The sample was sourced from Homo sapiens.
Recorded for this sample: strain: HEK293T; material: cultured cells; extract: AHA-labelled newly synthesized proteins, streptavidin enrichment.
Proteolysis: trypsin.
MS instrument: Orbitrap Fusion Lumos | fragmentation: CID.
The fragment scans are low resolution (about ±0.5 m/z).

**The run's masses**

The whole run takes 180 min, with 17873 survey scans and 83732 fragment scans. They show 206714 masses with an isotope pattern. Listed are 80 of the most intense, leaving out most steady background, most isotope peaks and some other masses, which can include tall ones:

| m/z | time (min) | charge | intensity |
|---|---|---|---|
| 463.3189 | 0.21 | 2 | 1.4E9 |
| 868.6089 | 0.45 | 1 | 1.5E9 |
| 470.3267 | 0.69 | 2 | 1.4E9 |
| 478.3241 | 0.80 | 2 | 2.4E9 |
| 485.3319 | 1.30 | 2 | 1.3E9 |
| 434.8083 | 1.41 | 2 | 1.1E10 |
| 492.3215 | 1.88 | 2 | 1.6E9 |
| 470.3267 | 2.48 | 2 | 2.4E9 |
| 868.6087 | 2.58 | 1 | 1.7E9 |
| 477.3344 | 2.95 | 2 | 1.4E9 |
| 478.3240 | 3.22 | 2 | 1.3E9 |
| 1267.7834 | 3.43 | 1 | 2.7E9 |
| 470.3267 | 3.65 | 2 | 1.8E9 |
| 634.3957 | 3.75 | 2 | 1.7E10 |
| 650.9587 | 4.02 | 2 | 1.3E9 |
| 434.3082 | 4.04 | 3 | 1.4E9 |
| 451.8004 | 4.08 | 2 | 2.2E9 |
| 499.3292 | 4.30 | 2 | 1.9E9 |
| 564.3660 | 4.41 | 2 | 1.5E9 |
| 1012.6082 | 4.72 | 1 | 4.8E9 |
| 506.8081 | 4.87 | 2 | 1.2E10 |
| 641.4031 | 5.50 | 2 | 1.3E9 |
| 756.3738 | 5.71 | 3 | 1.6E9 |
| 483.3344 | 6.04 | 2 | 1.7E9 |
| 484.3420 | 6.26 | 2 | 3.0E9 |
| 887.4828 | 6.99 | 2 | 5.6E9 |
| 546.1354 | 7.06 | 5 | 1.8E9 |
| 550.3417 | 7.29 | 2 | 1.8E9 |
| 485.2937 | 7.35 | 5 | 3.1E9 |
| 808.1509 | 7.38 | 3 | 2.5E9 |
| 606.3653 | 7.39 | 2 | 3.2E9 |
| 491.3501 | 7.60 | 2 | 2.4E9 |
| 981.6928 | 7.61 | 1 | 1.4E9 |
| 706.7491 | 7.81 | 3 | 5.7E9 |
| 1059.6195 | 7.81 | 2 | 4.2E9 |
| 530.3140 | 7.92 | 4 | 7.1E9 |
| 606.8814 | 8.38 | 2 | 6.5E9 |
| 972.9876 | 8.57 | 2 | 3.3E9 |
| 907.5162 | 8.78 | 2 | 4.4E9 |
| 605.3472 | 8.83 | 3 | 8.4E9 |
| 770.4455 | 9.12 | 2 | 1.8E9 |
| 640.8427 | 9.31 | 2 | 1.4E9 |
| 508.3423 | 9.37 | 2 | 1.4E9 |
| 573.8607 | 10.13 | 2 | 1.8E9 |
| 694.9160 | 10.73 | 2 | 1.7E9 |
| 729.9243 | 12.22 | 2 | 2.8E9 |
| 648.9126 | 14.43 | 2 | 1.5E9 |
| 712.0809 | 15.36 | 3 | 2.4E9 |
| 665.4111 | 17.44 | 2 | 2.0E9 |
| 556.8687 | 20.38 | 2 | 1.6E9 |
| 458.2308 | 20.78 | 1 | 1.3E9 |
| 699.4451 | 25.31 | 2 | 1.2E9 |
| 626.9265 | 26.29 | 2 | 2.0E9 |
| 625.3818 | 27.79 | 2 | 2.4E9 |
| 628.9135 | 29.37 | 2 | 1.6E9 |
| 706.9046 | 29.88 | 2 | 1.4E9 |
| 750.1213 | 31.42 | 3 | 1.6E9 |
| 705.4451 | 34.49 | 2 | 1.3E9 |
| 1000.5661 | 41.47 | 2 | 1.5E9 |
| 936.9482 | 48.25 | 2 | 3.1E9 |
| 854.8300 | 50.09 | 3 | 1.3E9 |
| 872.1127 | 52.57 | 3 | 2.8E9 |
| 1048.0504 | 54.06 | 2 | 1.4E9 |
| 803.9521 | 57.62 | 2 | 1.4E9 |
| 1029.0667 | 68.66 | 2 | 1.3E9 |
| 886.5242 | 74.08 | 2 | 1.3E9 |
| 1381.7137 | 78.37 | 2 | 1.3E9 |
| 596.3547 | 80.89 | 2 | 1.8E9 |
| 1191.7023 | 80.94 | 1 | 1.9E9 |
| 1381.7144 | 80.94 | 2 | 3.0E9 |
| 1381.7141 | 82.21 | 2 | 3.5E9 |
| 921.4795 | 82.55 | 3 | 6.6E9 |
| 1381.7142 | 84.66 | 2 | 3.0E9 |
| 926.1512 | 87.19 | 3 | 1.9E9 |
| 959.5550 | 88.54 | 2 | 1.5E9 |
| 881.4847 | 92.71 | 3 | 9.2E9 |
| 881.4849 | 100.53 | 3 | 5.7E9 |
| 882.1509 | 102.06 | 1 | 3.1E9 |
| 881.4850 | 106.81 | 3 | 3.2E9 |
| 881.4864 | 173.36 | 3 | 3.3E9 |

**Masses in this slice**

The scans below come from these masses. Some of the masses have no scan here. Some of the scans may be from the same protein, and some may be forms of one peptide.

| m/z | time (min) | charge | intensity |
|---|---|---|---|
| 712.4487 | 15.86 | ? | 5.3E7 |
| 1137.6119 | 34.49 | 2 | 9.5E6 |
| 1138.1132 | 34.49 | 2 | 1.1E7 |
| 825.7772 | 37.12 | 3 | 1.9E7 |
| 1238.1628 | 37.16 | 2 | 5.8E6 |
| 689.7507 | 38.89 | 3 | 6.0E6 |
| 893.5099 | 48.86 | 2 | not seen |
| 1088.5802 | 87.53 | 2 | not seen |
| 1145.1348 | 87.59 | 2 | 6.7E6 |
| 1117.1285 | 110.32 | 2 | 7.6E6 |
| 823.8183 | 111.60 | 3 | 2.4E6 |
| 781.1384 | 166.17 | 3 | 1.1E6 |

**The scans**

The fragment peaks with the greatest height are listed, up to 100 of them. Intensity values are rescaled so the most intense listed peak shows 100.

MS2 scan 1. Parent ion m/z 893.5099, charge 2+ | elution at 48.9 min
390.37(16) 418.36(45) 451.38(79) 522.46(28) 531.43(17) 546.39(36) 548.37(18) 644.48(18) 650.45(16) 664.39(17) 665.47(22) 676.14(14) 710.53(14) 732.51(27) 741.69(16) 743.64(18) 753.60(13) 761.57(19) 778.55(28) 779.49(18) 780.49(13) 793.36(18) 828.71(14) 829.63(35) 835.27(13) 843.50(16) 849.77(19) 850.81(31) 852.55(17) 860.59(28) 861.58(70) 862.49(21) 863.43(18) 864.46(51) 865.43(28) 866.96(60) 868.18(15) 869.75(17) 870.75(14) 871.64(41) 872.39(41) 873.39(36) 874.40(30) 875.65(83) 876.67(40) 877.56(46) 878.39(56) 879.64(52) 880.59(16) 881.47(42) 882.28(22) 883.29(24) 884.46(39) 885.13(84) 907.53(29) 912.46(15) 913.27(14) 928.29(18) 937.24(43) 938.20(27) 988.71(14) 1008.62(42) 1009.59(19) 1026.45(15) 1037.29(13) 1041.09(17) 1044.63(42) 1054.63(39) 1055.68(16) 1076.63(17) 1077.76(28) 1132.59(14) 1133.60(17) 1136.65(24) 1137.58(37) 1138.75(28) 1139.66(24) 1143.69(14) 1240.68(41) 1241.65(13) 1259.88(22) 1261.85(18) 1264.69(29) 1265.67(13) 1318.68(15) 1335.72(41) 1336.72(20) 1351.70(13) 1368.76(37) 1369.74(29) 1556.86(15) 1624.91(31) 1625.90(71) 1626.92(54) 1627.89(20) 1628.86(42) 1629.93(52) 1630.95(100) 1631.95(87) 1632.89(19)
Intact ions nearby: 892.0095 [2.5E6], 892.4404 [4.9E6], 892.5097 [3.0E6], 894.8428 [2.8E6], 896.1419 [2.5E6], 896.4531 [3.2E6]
Peak annotations:
* 451.38 = y(1)+ +K[TMTpro]
* 522.46 = y(2)+ +A
* 650.45 = y(3)+ +Q
* 778.55 = y(4)+ +Q
* 907.53 = y(5)+ +E
* 1054.63 = y(6)+ +F
* 1240.68 = y(7)+ +W
* 1368.76 = y(8)+ +Q
* 418.36 = b(1)+ +[TMTpro]-L
* 546.39 = b(2)+ +Q
* 732.51 = b(3)+ +W
* 879.64 = b(4)+ +F
* 1008.62 = b(5)+ +E
* 1136.65 = b(6)+ +Q
* 1264.69 = b(7)+ +Q
* 1335.72 = b(8)+ +A
* 861.58 = b(4)-H2O+
* 1318.68 = b(8)-NH3+
* 390.37 = a(1)+
* 884.46 = precursor-H2O++
* 779.49 = y(4)+ M+1
* 880.59 = b(4)+ M+1
* 1009.59 = b(5)+ M+1
* 1055.68 = y(6)+ M+1
* 1241.65 = y(7)+ M+1
* 1265.67 = b(7)+ M+1
* 1336.72 = b(8)+ M+1
* 1369.74 = y(8)+ M+1
Proposed peptides:
  [TMTpro]-LQWFEQQAK[TMTpro]	0.99

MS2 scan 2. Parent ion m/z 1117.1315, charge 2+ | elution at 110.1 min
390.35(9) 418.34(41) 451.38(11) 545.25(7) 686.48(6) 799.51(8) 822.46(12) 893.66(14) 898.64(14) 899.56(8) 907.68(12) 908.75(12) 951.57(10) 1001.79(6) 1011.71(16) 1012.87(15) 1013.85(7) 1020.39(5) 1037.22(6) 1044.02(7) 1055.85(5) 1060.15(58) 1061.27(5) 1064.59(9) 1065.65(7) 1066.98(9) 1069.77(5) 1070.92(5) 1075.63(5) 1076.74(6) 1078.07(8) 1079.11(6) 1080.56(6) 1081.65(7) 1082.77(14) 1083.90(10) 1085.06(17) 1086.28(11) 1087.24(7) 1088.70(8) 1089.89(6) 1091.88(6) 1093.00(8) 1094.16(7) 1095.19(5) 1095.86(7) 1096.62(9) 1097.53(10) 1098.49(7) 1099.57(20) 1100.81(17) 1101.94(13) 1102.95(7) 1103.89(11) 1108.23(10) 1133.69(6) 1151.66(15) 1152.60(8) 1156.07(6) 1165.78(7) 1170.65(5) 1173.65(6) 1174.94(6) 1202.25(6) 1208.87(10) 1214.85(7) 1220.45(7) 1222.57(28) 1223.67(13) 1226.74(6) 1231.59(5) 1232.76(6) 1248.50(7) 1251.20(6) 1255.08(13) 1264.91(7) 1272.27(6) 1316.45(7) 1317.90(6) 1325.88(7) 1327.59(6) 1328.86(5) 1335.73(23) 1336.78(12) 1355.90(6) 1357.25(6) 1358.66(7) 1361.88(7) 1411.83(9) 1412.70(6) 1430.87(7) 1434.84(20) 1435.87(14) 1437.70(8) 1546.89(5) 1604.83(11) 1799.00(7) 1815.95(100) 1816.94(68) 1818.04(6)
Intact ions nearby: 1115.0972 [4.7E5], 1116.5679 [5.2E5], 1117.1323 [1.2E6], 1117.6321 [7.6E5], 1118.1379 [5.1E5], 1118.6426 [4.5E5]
Peak annotations:
* 545.25 = y(5)+
* 822.46 = y(7)+ +NY
* 951.57 = y(8)+ +E
* 1064.59 = y(9)+ +L
* 1151.66 = y(10)+ +S
* 1222.57 = y(11)+ +A
* 1335.73 = y(12)+ +I
* 1434.84 = y(13)+ +V
* 1604.83 = y(15)+ +GL
* 1815.95 = y(17)+ +PN
* 908.75 = y(17)++
* 418.34 = b(1)+ +[TMTpro]-L
* 686.48 = b(4)+ +PNG
* 799.51 = b(5)+ +L
* 898.64 = b(6)+ +V
* 1011.71 = b(7)+ +I
* 1082.77 = b(8)+ +A
* 1411.83 = b(11)+ +SLE
* 1133.69 = y(10)-H2O+
* 1799.00 = y(17)-NH3+
* 1264.91 = b(10)-H2O+
* 390.35 = a(1)+
* 1108.23 = precursor-H2O++
* 899.56 = b(6)+ M+1
* 1083.90 = b(8)+ M+1
* 1152.60 = y(10)+ M+1
* 1223.67 = y(11)+ M+1
* 1336.78 = y(12)+ M+1
* 1412.70 = b(11)+ M+1
* 1435.87 = y(13)+ M+1
* 1816.94 = y(17)+ M+1
Proposed peptides:
  [TMTpro]-LPNGLVIASLENYSPVSR	0.99

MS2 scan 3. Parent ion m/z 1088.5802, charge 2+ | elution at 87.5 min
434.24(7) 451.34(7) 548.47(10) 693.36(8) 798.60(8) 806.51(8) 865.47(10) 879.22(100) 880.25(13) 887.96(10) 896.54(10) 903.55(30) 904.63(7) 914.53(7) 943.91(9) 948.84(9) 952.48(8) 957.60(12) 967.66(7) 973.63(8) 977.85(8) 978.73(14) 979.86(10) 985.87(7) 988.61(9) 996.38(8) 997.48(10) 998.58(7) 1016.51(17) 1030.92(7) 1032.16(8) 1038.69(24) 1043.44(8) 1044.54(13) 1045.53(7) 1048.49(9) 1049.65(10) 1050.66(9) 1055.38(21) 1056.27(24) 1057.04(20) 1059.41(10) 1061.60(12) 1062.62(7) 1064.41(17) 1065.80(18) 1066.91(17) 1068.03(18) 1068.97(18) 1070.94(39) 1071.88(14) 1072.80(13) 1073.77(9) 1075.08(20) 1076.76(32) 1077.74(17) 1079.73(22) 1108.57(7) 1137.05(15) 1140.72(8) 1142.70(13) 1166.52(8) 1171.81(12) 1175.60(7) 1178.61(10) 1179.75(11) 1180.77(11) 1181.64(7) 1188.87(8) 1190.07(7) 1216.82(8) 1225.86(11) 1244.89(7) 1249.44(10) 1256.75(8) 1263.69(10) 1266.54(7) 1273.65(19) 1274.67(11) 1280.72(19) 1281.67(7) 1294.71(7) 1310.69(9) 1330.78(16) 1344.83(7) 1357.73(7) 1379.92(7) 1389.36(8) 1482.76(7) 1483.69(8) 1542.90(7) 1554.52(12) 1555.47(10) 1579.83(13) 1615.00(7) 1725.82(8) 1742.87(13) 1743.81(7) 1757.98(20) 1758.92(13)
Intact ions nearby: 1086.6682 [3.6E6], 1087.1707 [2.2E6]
Peak annotations:
* 903.55 = y(8)+
* 1016.51 = y(9)+ +L
* 1179.75 = y(10)+ +Y
* 1280.72 = y(11)+ +T
* 1579.83 = y(14)+ +GLE
* 1742.87 = y(15)+ +Y
* 434.24 = b(1)+ +[TMTpro]-E
* 896.54 = b(5)+
* 997.48 = b(6)+ +T
* 1273.65 = b(8)+ +YL
* 1330.78 = b(9)+ +G
* 1263.69 = y(11)-NH3+
* 1725.82 = y(15)-NH3+
* 1079.73 = precursor-H2O++
* 904.63 = y(8)+ M+1
* 1274.67 = b(8)+ M+1
* 1281.67 = y(11)+ M+1
* 1743.81 = y(15)+ M+1
Proposed peptides:
  [TMTpro]-EYGLETYLGPLQVAYR	0.90

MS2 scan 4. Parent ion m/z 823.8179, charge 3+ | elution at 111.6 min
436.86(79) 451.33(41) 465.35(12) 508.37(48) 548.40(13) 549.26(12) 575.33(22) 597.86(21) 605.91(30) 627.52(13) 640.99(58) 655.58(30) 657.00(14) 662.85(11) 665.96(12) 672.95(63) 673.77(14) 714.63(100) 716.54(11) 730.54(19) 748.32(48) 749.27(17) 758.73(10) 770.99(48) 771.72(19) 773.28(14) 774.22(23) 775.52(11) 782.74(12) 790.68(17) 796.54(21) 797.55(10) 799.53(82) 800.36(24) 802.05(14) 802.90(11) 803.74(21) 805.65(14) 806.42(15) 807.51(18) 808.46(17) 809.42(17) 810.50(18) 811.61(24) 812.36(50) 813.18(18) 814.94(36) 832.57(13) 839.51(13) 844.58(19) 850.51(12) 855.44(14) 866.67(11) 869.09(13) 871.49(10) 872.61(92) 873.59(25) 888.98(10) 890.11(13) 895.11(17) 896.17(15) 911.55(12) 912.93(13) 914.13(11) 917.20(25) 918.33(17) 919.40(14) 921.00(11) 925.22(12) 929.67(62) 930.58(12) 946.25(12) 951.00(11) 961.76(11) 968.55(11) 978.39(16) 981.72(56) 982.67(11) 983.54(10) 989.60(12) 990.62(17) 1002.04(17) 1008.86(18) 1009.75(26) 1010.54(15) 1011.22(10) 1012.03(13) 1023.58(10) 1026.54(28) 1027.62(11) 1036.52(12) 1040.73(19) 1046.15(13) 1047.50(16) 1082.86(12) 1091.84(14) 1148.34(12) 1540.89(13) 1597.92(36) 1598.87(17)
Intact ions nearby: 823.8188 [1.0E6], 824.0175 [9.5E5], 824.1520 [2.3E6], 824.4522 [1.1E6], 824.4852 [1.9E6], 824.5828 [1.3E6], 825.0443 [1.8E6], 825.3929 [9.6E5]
Peak annotations:
* 451.33 = y(1)+ +K[TMTpro]
* 508.37 = y(2)+ +G
* 775.52 = y(5)+ +PGL
* 872.61 = y(6)+ +P
* 436.86 = y(6)++
* 929.67 = y(7)+ +G
* 465.35 = y(7)++
* 640.99 = b(10)++
* 714.63 = b(11)++ +F
* 1540.89 = b(12)+ +L
* 770.99 = b(12)++
* 1597.92 = b(13)+ +G
* 799.53 = b(13)++
* 925.22 = b(16)++ +PPG
* 981.72 = b(17)++ +L
* 911.55 = y(7)-H2O+
* 930.58 = y(7)+ M+1
* 1598.87 = b(13)+ M+1
Proposed peptides:
  [TMTpro]-PPPQGDVTALFLGPPGLGK[TMTpro]	0.90

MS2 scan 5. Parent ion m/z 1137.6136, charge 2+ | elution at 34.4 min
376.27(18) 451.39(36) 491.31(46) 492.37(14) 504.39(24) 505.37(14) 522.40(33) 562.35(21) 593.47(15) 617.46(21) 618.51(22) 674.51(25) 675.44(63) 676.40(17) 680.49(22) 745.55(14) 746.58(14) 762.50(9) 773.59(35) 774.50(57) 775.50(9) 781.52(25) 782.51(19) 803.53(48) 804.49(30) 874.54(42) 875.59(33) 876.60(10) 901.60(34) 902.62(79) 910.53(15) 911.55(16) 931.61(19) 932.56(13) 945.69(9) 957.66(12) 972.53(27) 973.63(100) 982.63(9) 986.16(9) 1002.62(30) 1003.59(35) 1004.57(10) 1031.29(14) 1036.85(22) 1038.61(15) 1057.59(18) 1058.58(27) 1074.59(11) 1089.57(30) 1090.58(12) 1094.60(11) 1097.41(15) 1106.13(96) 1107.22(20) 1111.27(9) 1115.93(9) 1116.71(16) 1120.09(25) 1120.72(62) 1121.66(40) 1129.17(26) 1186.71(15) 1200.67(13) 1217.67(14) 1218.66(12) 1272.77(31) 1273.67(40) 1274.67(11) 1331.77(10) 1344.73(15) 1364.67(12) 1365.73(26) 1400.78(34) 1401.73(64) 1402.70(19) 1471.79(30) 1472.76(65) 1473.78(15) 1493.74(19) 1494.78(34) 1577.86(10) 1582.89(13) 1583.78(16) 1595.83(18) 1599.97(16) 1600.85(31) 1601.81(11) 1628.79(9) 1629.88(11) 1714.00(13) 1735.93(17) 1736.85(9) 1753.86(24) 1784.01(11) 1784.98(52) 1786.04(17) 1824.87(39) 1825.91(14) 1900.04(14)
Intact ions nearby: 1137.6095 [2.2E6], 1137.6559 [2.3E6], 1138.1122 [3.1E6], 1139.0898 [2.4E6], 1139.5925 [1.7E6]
Peak annotations:
* 451.39 = y(1)+ +K[TMTpro]
* 522.40 = y(2)+ +A
* 593.47 = y(3)+ +A
* 680.49 = y(4)+ +S
* 781.52 = y(5)+ +T
* 910.53 = y(6)+ +E
* 1057.59 = y(7)+ +F
* 1272.77 = y(9)+ +SQ
* 1400.78 = y(11)+ +GA
* 1471.79 = y(12)+ +A
* 1599.97 = y(13)+ +Q
* 1784.01 = y(15)+ +AL
* 376.27 = b(1)+ +[TMTpro]-A
* 491.31 = b(2)+ +D
* 562.35 = b(3)+ +A
* 675.44 = b(4)+ +L
* 803.53 = b(5)+ +Q
* 874.54 = b(6)+ +A
* 931.61 = b(7)+ +G
* 1002.62 = b(8)+ +A
* 1089.57 = b(9)+ +S
* 1217.67 = b(10)+ +Q
* 1364.67 = b(11)+ +F
* 1493.74 = b(12)+ +E
* 504.39 = y(2)-H2O+
* 1582.89 = y(13)-NH3+
* 1200.67 = b(10)-NH3+
* 1577.86 = b(13)-NH3+
* 1735.93 = b(15)-NH3+
* 492.37 = b(2)+ M+1
* 676.40 = b(4)+ M+1
* 804.49 = b(5)+ M+1
* 932.56 = b(7)+ M+1
* 1090.58 = b(9)+ M+1
* 1218.66 = b(10)+ M+1
* 1583.78 = y(13)-NH3+ M+1
* 1736.85 = b(15)-NH3+ M+1
Proposed peptides:
  [TMTpro]-ADALQAGASQFETSAAK[TMTpro]	0.99

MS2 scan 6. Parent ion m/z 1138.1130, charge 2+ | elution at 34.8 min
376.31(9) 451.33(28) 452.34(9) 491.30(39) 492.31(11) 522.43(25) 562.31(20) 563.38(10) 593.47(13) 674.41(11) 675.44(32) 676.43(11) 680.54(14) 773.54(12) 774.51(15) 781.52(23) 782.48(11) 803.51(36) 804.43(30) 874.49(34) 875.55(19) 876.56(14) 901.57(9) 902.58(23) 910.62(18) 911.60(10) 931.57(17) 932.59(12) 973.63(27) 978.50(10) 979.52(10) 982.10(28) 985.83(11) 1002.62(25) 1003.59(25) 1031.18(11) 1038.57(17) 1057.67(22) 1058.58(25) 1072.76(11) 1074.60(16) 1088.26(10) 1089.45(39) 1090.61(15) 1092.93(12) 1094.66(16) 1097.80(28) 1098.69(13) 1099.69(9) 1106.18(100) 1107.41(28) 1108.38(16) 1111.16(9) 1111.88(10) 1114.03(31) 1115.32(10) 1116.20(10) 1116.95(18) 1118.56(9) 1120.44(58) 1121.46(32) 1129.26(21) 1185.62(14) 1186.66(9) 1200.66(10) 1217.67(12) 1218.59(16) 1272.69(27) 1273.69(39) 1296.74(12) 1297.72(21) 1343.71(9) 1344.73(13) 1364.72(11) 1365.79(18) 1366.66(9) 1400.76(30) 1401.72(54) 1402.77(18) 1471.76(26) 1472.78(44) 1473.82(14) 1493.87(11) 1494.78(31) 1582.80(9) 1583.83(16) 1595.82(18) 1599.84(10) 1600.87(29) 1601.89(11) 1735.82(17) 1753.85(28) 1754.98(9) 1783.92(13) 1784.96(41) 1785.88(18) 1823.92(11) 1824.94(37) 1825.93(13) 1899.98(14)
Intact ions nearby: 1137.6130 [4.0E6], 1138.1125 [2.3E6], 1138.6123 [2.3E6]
Peak annotations:
* 451.33 = y(1)+ +K[TMTpro]
* 522.43 = y(2)+ +A
* 593.47 = y(3)+ +A
* 680.54 = y(4)+ +S
* 781.52 = y(5)+ +T
* 910.62 = y(6)+ +E
* 1057.67 = y(7)+ +F
* 1186.66 = y(8)+ +Q[Deamidated]
* 1273.69 = y(9)+ +S
* 1344.73 = y(10)+ +A
* 1401.72 = y(11)+ +G
* 1472.78 = y(12)+ +A
* 1600.87 = y(13)+ +Q
* 1784.96 = y(15)+ +AL
* 1899.98 = y(16)+ +D
* 376.31 = b(1)+ +[TMTpro]-A
* 491.30 = b(2)+ +D
* 562.31 = b(3)+ +A
* 675.44 = b(4)+ +L
* 803.51 = b(5)+ +Q
* 874.49 = b(6)+ +A
* 931.57 = b(7)+ +G
* 1002.62 = b(8)+ +A
* 1218.59 = b(10)+ +SQ[Deamidated]
* 1365.79 = b(11)+ +F
* 1494.78 = b(12)+ +E
* 1595.82 = b(13)+ +T
* 1753.85 = b(15)+ +SA
* 1824.94 = b(16)+ +A
* 1582.80 = y(13)-H2O+
* 1583.83 = y(13)-NH3+
* 1200.66 = b(10)-H2O+
* 1735.82 = b(15)-H2O+
* 1129.26 = precursor-H2O++
* 452.34 = y(1)+ M+1
* 492.31 = b(2)+ M+1
* 563.38 = b(3)+ M+1
* 676.43 = b(4)+ M+1
* 782.48 = y(5)+ M+1
* 875.55 = b(6)+ M+1
* 911.60 = y(6)+ M+1
* 932.59 = b(7)+ M+1
* 1366.66 = b(11)+ M+1
* 1402.77 = y(11)+ M+1
* 1473.82 = y(12)+ M+1
* 1601.89 = y(13)+ M+1
* 1754.98 = b(15)+ M+1
* 1785.88 = y(15)+ M+1
* 1825.93 = b(16)+ M+1
Proposed peptides:
  [TMTpro]-ADALQAGASQ[Deamidated]FETSAAK[TMTpro]	0.50
  [TMTpro]-ADALQAGASQFETSAAK[TMTpro] as its M+1 isotope	0.25
  [TMTpro]-ADALQ[Deamidated]AGASQFETSAAK[TMTpro]	0.15

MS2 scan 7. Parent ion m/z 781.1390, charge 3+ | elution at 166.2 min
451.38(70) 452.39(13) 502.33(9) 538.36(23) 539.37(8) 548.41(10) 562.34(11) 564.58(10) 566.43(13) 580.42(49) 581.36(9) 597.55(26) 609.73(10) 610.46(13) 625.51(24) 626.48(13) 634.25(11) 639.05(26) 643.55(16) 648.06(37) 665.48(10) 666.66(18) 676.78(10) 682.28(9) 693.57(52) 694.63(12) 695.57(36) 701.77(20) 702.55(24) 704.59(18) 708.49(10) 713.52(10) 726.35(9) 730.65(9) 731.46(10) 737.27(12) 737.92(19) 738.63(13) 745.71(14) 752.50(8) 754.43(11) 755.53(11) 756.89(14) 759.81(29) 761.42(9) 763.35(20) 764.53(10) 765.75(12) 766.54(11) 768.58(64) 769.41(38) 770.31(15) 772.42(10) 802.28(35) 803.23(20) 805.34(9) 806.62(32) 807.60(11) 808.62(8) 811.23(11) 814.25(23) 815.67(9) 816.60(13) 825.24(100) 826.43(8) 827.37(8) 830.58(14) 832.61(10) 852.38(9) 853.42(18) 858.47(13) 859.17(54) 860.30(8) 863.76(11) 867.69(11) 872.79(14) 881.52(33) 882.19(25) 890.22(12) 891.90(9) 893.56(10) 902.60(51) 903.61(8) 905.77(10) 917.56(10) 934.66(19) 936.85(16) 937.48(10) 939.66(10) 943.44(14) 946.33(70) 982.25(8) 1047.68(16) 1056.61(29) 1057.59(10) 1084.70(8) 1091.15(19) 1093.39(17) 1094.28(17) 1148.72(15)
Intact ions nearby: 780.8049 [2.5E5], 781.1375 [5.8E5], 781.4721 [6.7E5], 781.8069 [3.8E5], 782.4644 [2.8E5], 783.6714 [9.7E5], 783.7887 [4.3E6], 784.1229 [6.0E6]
Peak annotations:
* 451.38 = y(1)+ +K[TMTpro]
* 580.42 = y(2)+ +E
* 693.57 = y(3)+ +L
* 806.62 = y(4)+ +L
* 934.66 = y(5)+ +Q
* 1047.68 = y(6)+ +L
* 1148.72 = y(7)+ +T
* 643.55 = y(8)++ +H
* 830.58 = b(5)+
* 1056.61 = b(7)+ +LL
* 597.55 = b(8)++ +H
* 648.06 = b(9)++ +T
* 704.59 = b(10)++ +L
* 768.58 = b(11)++ +Q
* 825.24 = b(12)++ +L
* 881.52 = b(13)++ +L
* 946.33 = b(14)++ +E
* 695.57 = b(10)-H2O++
* 452.39 = y(1)+ M+1
* 581.36 = y(2)+ M+1
* 694.63 = y(3)+ M+1
* 807.60 = y(4)+ M+1
* 1057.59 = b(7)+ M+1
Proposed peptides:
  [TMTpro]-GPLEELLHTLQLLEK[TMTpro]	0.99

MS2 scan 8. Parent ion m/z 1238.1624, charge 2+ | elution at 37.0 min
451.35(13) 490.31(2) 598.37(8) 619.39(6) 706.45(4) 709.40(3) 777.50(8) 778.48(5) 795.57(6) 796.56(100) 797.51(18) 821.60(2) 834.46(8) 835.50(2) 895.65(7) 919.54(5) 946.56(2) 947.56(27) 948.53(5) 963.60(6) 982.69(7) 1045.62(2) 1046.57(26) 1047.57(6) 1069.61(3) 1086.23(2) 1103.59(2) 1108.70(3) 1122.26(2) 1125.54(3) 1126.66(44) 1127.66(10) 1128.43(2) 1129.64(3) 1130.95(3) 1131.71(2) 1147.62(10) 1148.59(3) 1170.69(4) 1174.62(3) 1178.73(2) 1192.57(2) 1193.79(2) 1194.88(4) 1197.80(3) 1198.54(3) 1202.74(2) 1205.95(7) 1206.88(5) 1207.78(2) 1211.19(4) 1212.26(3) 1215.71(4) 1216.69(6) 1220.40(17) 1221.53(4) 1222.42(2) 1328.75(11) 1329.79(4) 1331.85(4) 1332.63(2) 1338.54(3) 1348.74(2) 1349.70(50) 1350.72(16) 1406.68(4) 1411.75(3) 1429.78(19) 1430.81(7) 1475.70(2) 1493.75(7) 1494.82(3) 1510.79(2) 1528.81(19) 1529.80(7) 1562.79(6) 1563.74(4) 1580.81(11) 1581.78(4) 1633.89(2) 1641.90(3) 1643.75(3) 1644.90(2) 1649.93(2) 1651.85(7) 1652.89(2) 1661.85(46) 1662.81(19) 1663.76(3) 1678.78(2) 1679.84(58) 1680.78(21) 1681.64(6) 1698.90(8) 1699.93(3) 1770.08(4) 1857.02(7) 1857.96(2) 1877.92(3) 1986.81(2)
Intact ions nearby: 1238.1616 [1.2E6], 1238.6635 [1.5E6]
Peak annotations:
* 451.35 = y(1)+ +K[TMTpro]
* 598.37 = y(2)+ +F
* 796.56 = y(4)+ +PT
* 895.65 = y(5)+ +V
* 982.69 = y(6)+ +S
* 1069.61 = y(7)+ +S
* 1126.66 = y(8)+ +G
* 1328.75 = y(10)+ +SD
* 1429.78 = y(11)+ +T
* 1528.81 = y(12)+ +V
* 1641.90 = y(13)+ +I
* 821.60 = y(13)++
* 1698.90 = y(14)+ +G
* 1770.08 = y(15)+ +A
* 1857.02 = y(16)+ +S
* 490.31 = b(2)+ +[TMTpro]-GQ
* 619.39 = b(3)+ +E
* 706.45 = b(4)+ +S
* 777.50 = b(5)+ +A
* 834.46 = b(6)+ +G
* 947.56 = b(7)+ +I
* 1046.57 = b(8)+ +V
* 1147.62 = b(9)+ +T
* 1349.70 = b(11)+ +SD
* 1406.68 = b(12)+ +G
* 1493.75 = b(13)+ +S
* 1580.81 = b(14)+ +S
* 1679.84 = b(15)+ +V
* 1877.92 = b(17)+ +PT
* 1108.70 = y(8)-H2O+
* 1411.75 = y(11)-H2O+
* 1510.79 = y(12)-H2O+
* 1129.64 = b(9)-H2O+
* 1216.69 = b(10)-H2O+
* 1475.70 = b(13)-H2O+
* 1562.79 = b(14)-H2O+
* 1661.85 = b(15)-H2O+
* 919.54 = a(7)+
* 1651.85 = a(15)+
* 797.51 = y(4)+ M+1
* 835.50 = b(6)+ M+1
* 948.53 = b(7)+ M+1
* 1047.57 = b(8)+ M+1
* 1127.66 = y(8)+ M+1
* 1148.59 = b(9)+ M+1
* 1329.79 = y(10)+ M+1
* 1350.72 = b(11)+ M+1
* 1430.81 = y(11)+ M+1
* 1494.82 = b(13)+ M+1
* 1529.80 = y(12)+ M+1
* 1581.78 = b(14)+ M+1
* 1680.78 = b(15)+ M+1
* 1699.93 = y(14)+ M+1
* 1857.96 = y(16)+ M+1
Proposed peptides:
  [TMTpro]-GQESAGIVTSDGSSVPTFK[TMTpro]	0.99

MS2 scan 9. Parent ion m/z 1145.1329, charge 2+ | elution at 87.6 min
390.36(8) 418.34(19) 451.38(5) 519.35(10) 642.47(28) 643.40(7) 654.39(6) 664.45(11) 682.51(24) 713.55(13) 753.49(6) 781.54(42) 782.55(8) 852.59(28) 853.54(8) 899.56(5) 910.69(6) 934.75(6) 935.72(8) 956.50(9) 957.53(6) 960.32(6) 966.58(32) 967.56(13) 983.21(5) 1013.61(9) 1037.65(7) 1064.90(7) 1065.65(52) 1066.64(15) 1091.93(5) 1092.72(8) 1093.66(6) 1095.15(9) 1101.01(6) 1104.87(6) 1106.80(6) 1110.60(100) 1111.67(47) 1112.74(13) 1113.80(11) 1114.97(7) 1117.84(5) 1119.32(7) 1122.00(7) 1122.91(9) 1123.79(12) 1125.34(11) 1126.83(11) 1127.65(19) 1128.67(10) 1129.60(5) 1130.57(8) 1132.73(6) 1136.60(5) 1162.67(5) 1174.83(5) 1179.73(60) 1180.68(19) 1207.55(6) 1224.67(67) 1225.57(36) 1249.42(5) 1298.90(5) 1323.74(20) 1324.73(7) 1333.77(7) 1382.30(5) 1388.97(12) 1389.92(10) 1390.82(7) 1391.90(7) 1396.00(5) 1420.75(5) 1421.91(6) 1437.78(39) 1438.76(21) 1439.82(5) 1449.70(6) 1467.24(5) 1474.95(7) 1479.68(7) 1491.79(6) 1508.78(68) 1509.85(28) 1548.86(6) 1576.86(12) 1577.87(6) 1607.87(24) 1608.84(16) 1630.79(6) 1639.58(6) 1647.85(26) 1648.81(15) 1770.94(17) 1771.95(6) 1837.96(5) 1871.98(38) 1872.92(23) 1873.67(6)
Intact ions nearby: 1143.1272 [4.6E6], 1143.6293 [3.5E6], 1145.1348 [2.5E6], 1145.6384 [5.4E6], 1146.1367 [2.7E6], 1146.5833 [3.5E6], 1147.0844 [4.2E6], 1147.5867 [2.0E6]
Peak annotations:
* 642.47 = y(6)+
* 713.55 = y(7)+ +A
* 899.56 = y(8)+ +W
* 956.50 = y(9)+ +G
* 1013.61 = y(10)+ +G
* 1110.60 = y(11)+ +P
* 1224.67 = y(12)+ +N
* 1323.74 = y(13)+ +V
* 1437.78 = y(14)+ +N
* 1508.78 = y(15)+ +A
* 1607.87 = y(16)+ +V
* 1770.94 = y(17)+ +Y
* 1871.98 = y(18)+ +T
* 418.34 = b(1)+ +[TMTpro]-I
* 519.35 = b(2)+ +T
* 682.51 = b(3)+ +Y
* 781.54 = b(4)+ +V
* 852.59 = b(5)+ +A
* 966.58 = b(6)+ +N
* 1065.65 = b(7)+ +V
* 1179.73 = b(8)+ +N
* 1333.77 = b(10)+ +PG
* 1390.82 = b(11)+ +G
* 1576.86 = b(12)+ +W
* 1647.85 = b(13)+ +A
* 1207.55 = y(12)-NH3+
* 1420.75 = y(14)-NH3+
* 1491.79 = y(15)-NH3+
* 664.45 = b(3)-H2O+
* 1162.67 = b(8)-NH3+
* 1630.79 = b(13)-NH3+
* 390.36 = a(1)+
* 654.39 = a(3)+
* 753.49 = a(4)+
* 1037.65 = a(7)+
* 1548.86 = a(12)+
* 643.40 = y(6)+ M+1
* 782.55 = b(4)+ M+1
* 853.54 = b(5)+ M+1
* 957.53 = y(9)+ M+1
* 967.56 = b(6)+ M+1
* 1066.64 = b(7)+ M+1
* 1111.67 = y(11)+ M+1
* 1180.68 = b(8)+ M+1
* 1225.57 = y(12)+ M+1
* 1324.73 = y(13)+ M+1
* 1438.76 = y(14)+ M+1
* 1509.85 = y(15)+ M+1
* 1577.87 = b(12)+ M+1
* 1608.84 = y(16)+ M+1
* 1648.81 = b(13)+ M+1
* 1771.95 = y(17)+ M+1
* 1872.92 = y(18)+ M+1
Proposed peptides:
  [TMTpro]-ITYVANVNPGGWAPASVLR	0.99

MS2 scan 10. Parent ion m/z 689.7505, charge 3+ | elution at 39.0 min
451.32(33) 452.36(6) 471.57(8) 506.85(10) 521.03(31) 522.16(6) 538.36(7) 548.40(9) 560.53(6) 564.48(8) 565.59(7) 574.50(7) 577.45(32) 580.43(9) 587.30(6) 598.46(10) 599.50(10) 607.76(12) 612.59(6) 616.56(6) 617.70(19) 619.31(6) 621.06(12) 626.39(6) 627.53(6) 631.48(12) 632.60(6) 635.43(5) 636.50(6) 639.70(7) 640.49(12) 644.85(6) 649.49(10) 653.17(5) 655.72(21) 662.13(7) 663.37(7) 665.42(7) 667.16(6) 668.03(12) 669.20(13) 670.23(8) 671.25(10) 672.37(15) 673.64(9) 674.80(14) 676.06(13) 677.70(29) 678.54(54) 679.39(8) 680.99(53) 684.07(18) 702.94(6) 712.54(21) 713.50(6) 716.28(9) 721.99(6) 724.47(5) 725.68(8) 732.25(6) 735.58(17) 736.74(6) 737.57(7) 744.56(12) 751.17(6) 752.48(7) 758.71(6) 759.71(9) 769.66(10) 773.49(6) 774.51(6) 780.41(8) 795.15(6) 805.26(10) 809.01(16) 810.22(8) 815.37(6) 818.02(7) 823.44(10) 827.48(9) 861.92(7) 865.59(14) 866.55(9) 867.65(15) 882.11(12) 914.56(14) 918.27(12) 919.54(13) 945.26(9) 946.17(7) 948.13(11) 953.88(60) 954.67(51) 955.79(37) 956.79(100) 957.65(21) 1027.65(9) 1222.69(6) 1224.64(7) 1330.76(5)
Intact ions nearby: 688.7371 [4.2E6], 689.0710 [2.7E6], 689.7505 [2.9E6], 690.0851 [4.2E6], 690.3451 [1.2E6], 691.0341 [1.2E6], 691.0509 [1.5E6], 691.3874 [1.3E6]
Peak annotations:
* 451.32 = y(1)+ +K[TMTpro]
* 598.46 = y(2)+ +F
* 712.54 = y(3)+ +N
* 827.48 = y(4)+ +D
* 914.56 = y(5)+ +S
* 1027.65 = y(6)+ +L
* 1330.76 = y(9)+ +FGV
* 737.57 = b(1)+ +[TMTpro]-K[TMTpro]
* 471.57 = b(3)++ +FG
* 521.03 = b(4)++ +V
* 577.45 = b(5)++ +L
* 621.06 = b(6)++ +S
* 678.54 = b(7)++ +D
* 735.58 = b(8)++ +N
* 809.01 = b(9)++ +F
* 580.43 = y(2)-H2O+
* 867.65 = b(2)-NH3+
* 684.07 = precursor-H2O+++
* 452.36 = y(1)+ M+1
* 713.50 = y(3)+ M+1
Proposed peptides:
  [TMTpro]-K[TMTpro]FGVLSDNFK[TMTpro]	0.99

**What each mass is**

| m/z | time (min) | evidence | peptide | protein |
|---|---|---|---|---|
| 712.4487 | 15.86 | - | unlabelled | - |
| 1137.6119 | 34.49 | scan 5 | [TMTpro]-ADALQAGASQFETSAAK[TMTpro] | VAMP2 (or a close relative) |
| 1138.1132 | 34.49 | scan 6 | [TMTpro]-ADALQAGASQ[Deamidated]FETSAAK[TMTpro] (modification uncertain) | VAMP2 (or a close relative) |
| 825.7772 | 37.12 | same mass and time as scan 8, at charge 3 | [TMTpro]-GQESAGIVTSDGSSVPTFK[TMTpro] | PPAT |
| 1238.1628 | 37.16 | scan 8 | [TMTpro]-GQESAGIVTSDGSSVPTFK[TMTpro] | PPAT |
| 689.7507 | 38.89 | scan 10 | [TMTpro]-K[TMTpro]FGVLSDNFK[TMTpro] | PPAT |
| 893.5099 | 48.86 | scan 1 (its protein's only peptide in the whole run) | [TMTpro]-LQWFEQQAK[TMTpro] | ZNF622 (rests on one peptide) |
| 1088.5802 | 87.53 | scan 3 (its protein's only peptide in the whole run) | [TMTpro]-EYGLETYLGPLQVAYR | GFM2 (rests on one peptide) |
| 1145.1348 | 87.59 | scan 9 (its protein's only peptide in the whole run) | [TMTpro]-ITYVANVNPGGWAPASVLR | CERT1 (rests on one peptide) |
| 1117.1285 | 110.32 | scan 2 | [TMTpro]-LPNGLVIASLENYSPVSR | UQCRC2 |
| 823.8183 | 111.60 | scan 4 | [TMTpro]-PPPQGDVTALFLGPPGLGK[TMTpro] | IRGQ |
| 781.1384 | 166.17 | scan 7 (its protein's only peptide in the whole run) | [TMTpro]-GPLEELLHTLQLLEK[TMTpro] | CEP131 (rests on one peptide) |

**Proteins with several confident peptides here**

- Scans 8 and 10: 2 peptides of Amidophosphoribosyltransferase (PPAT, Q06203). These scans cover residues 44-62 and 372-381 of its 517 residues.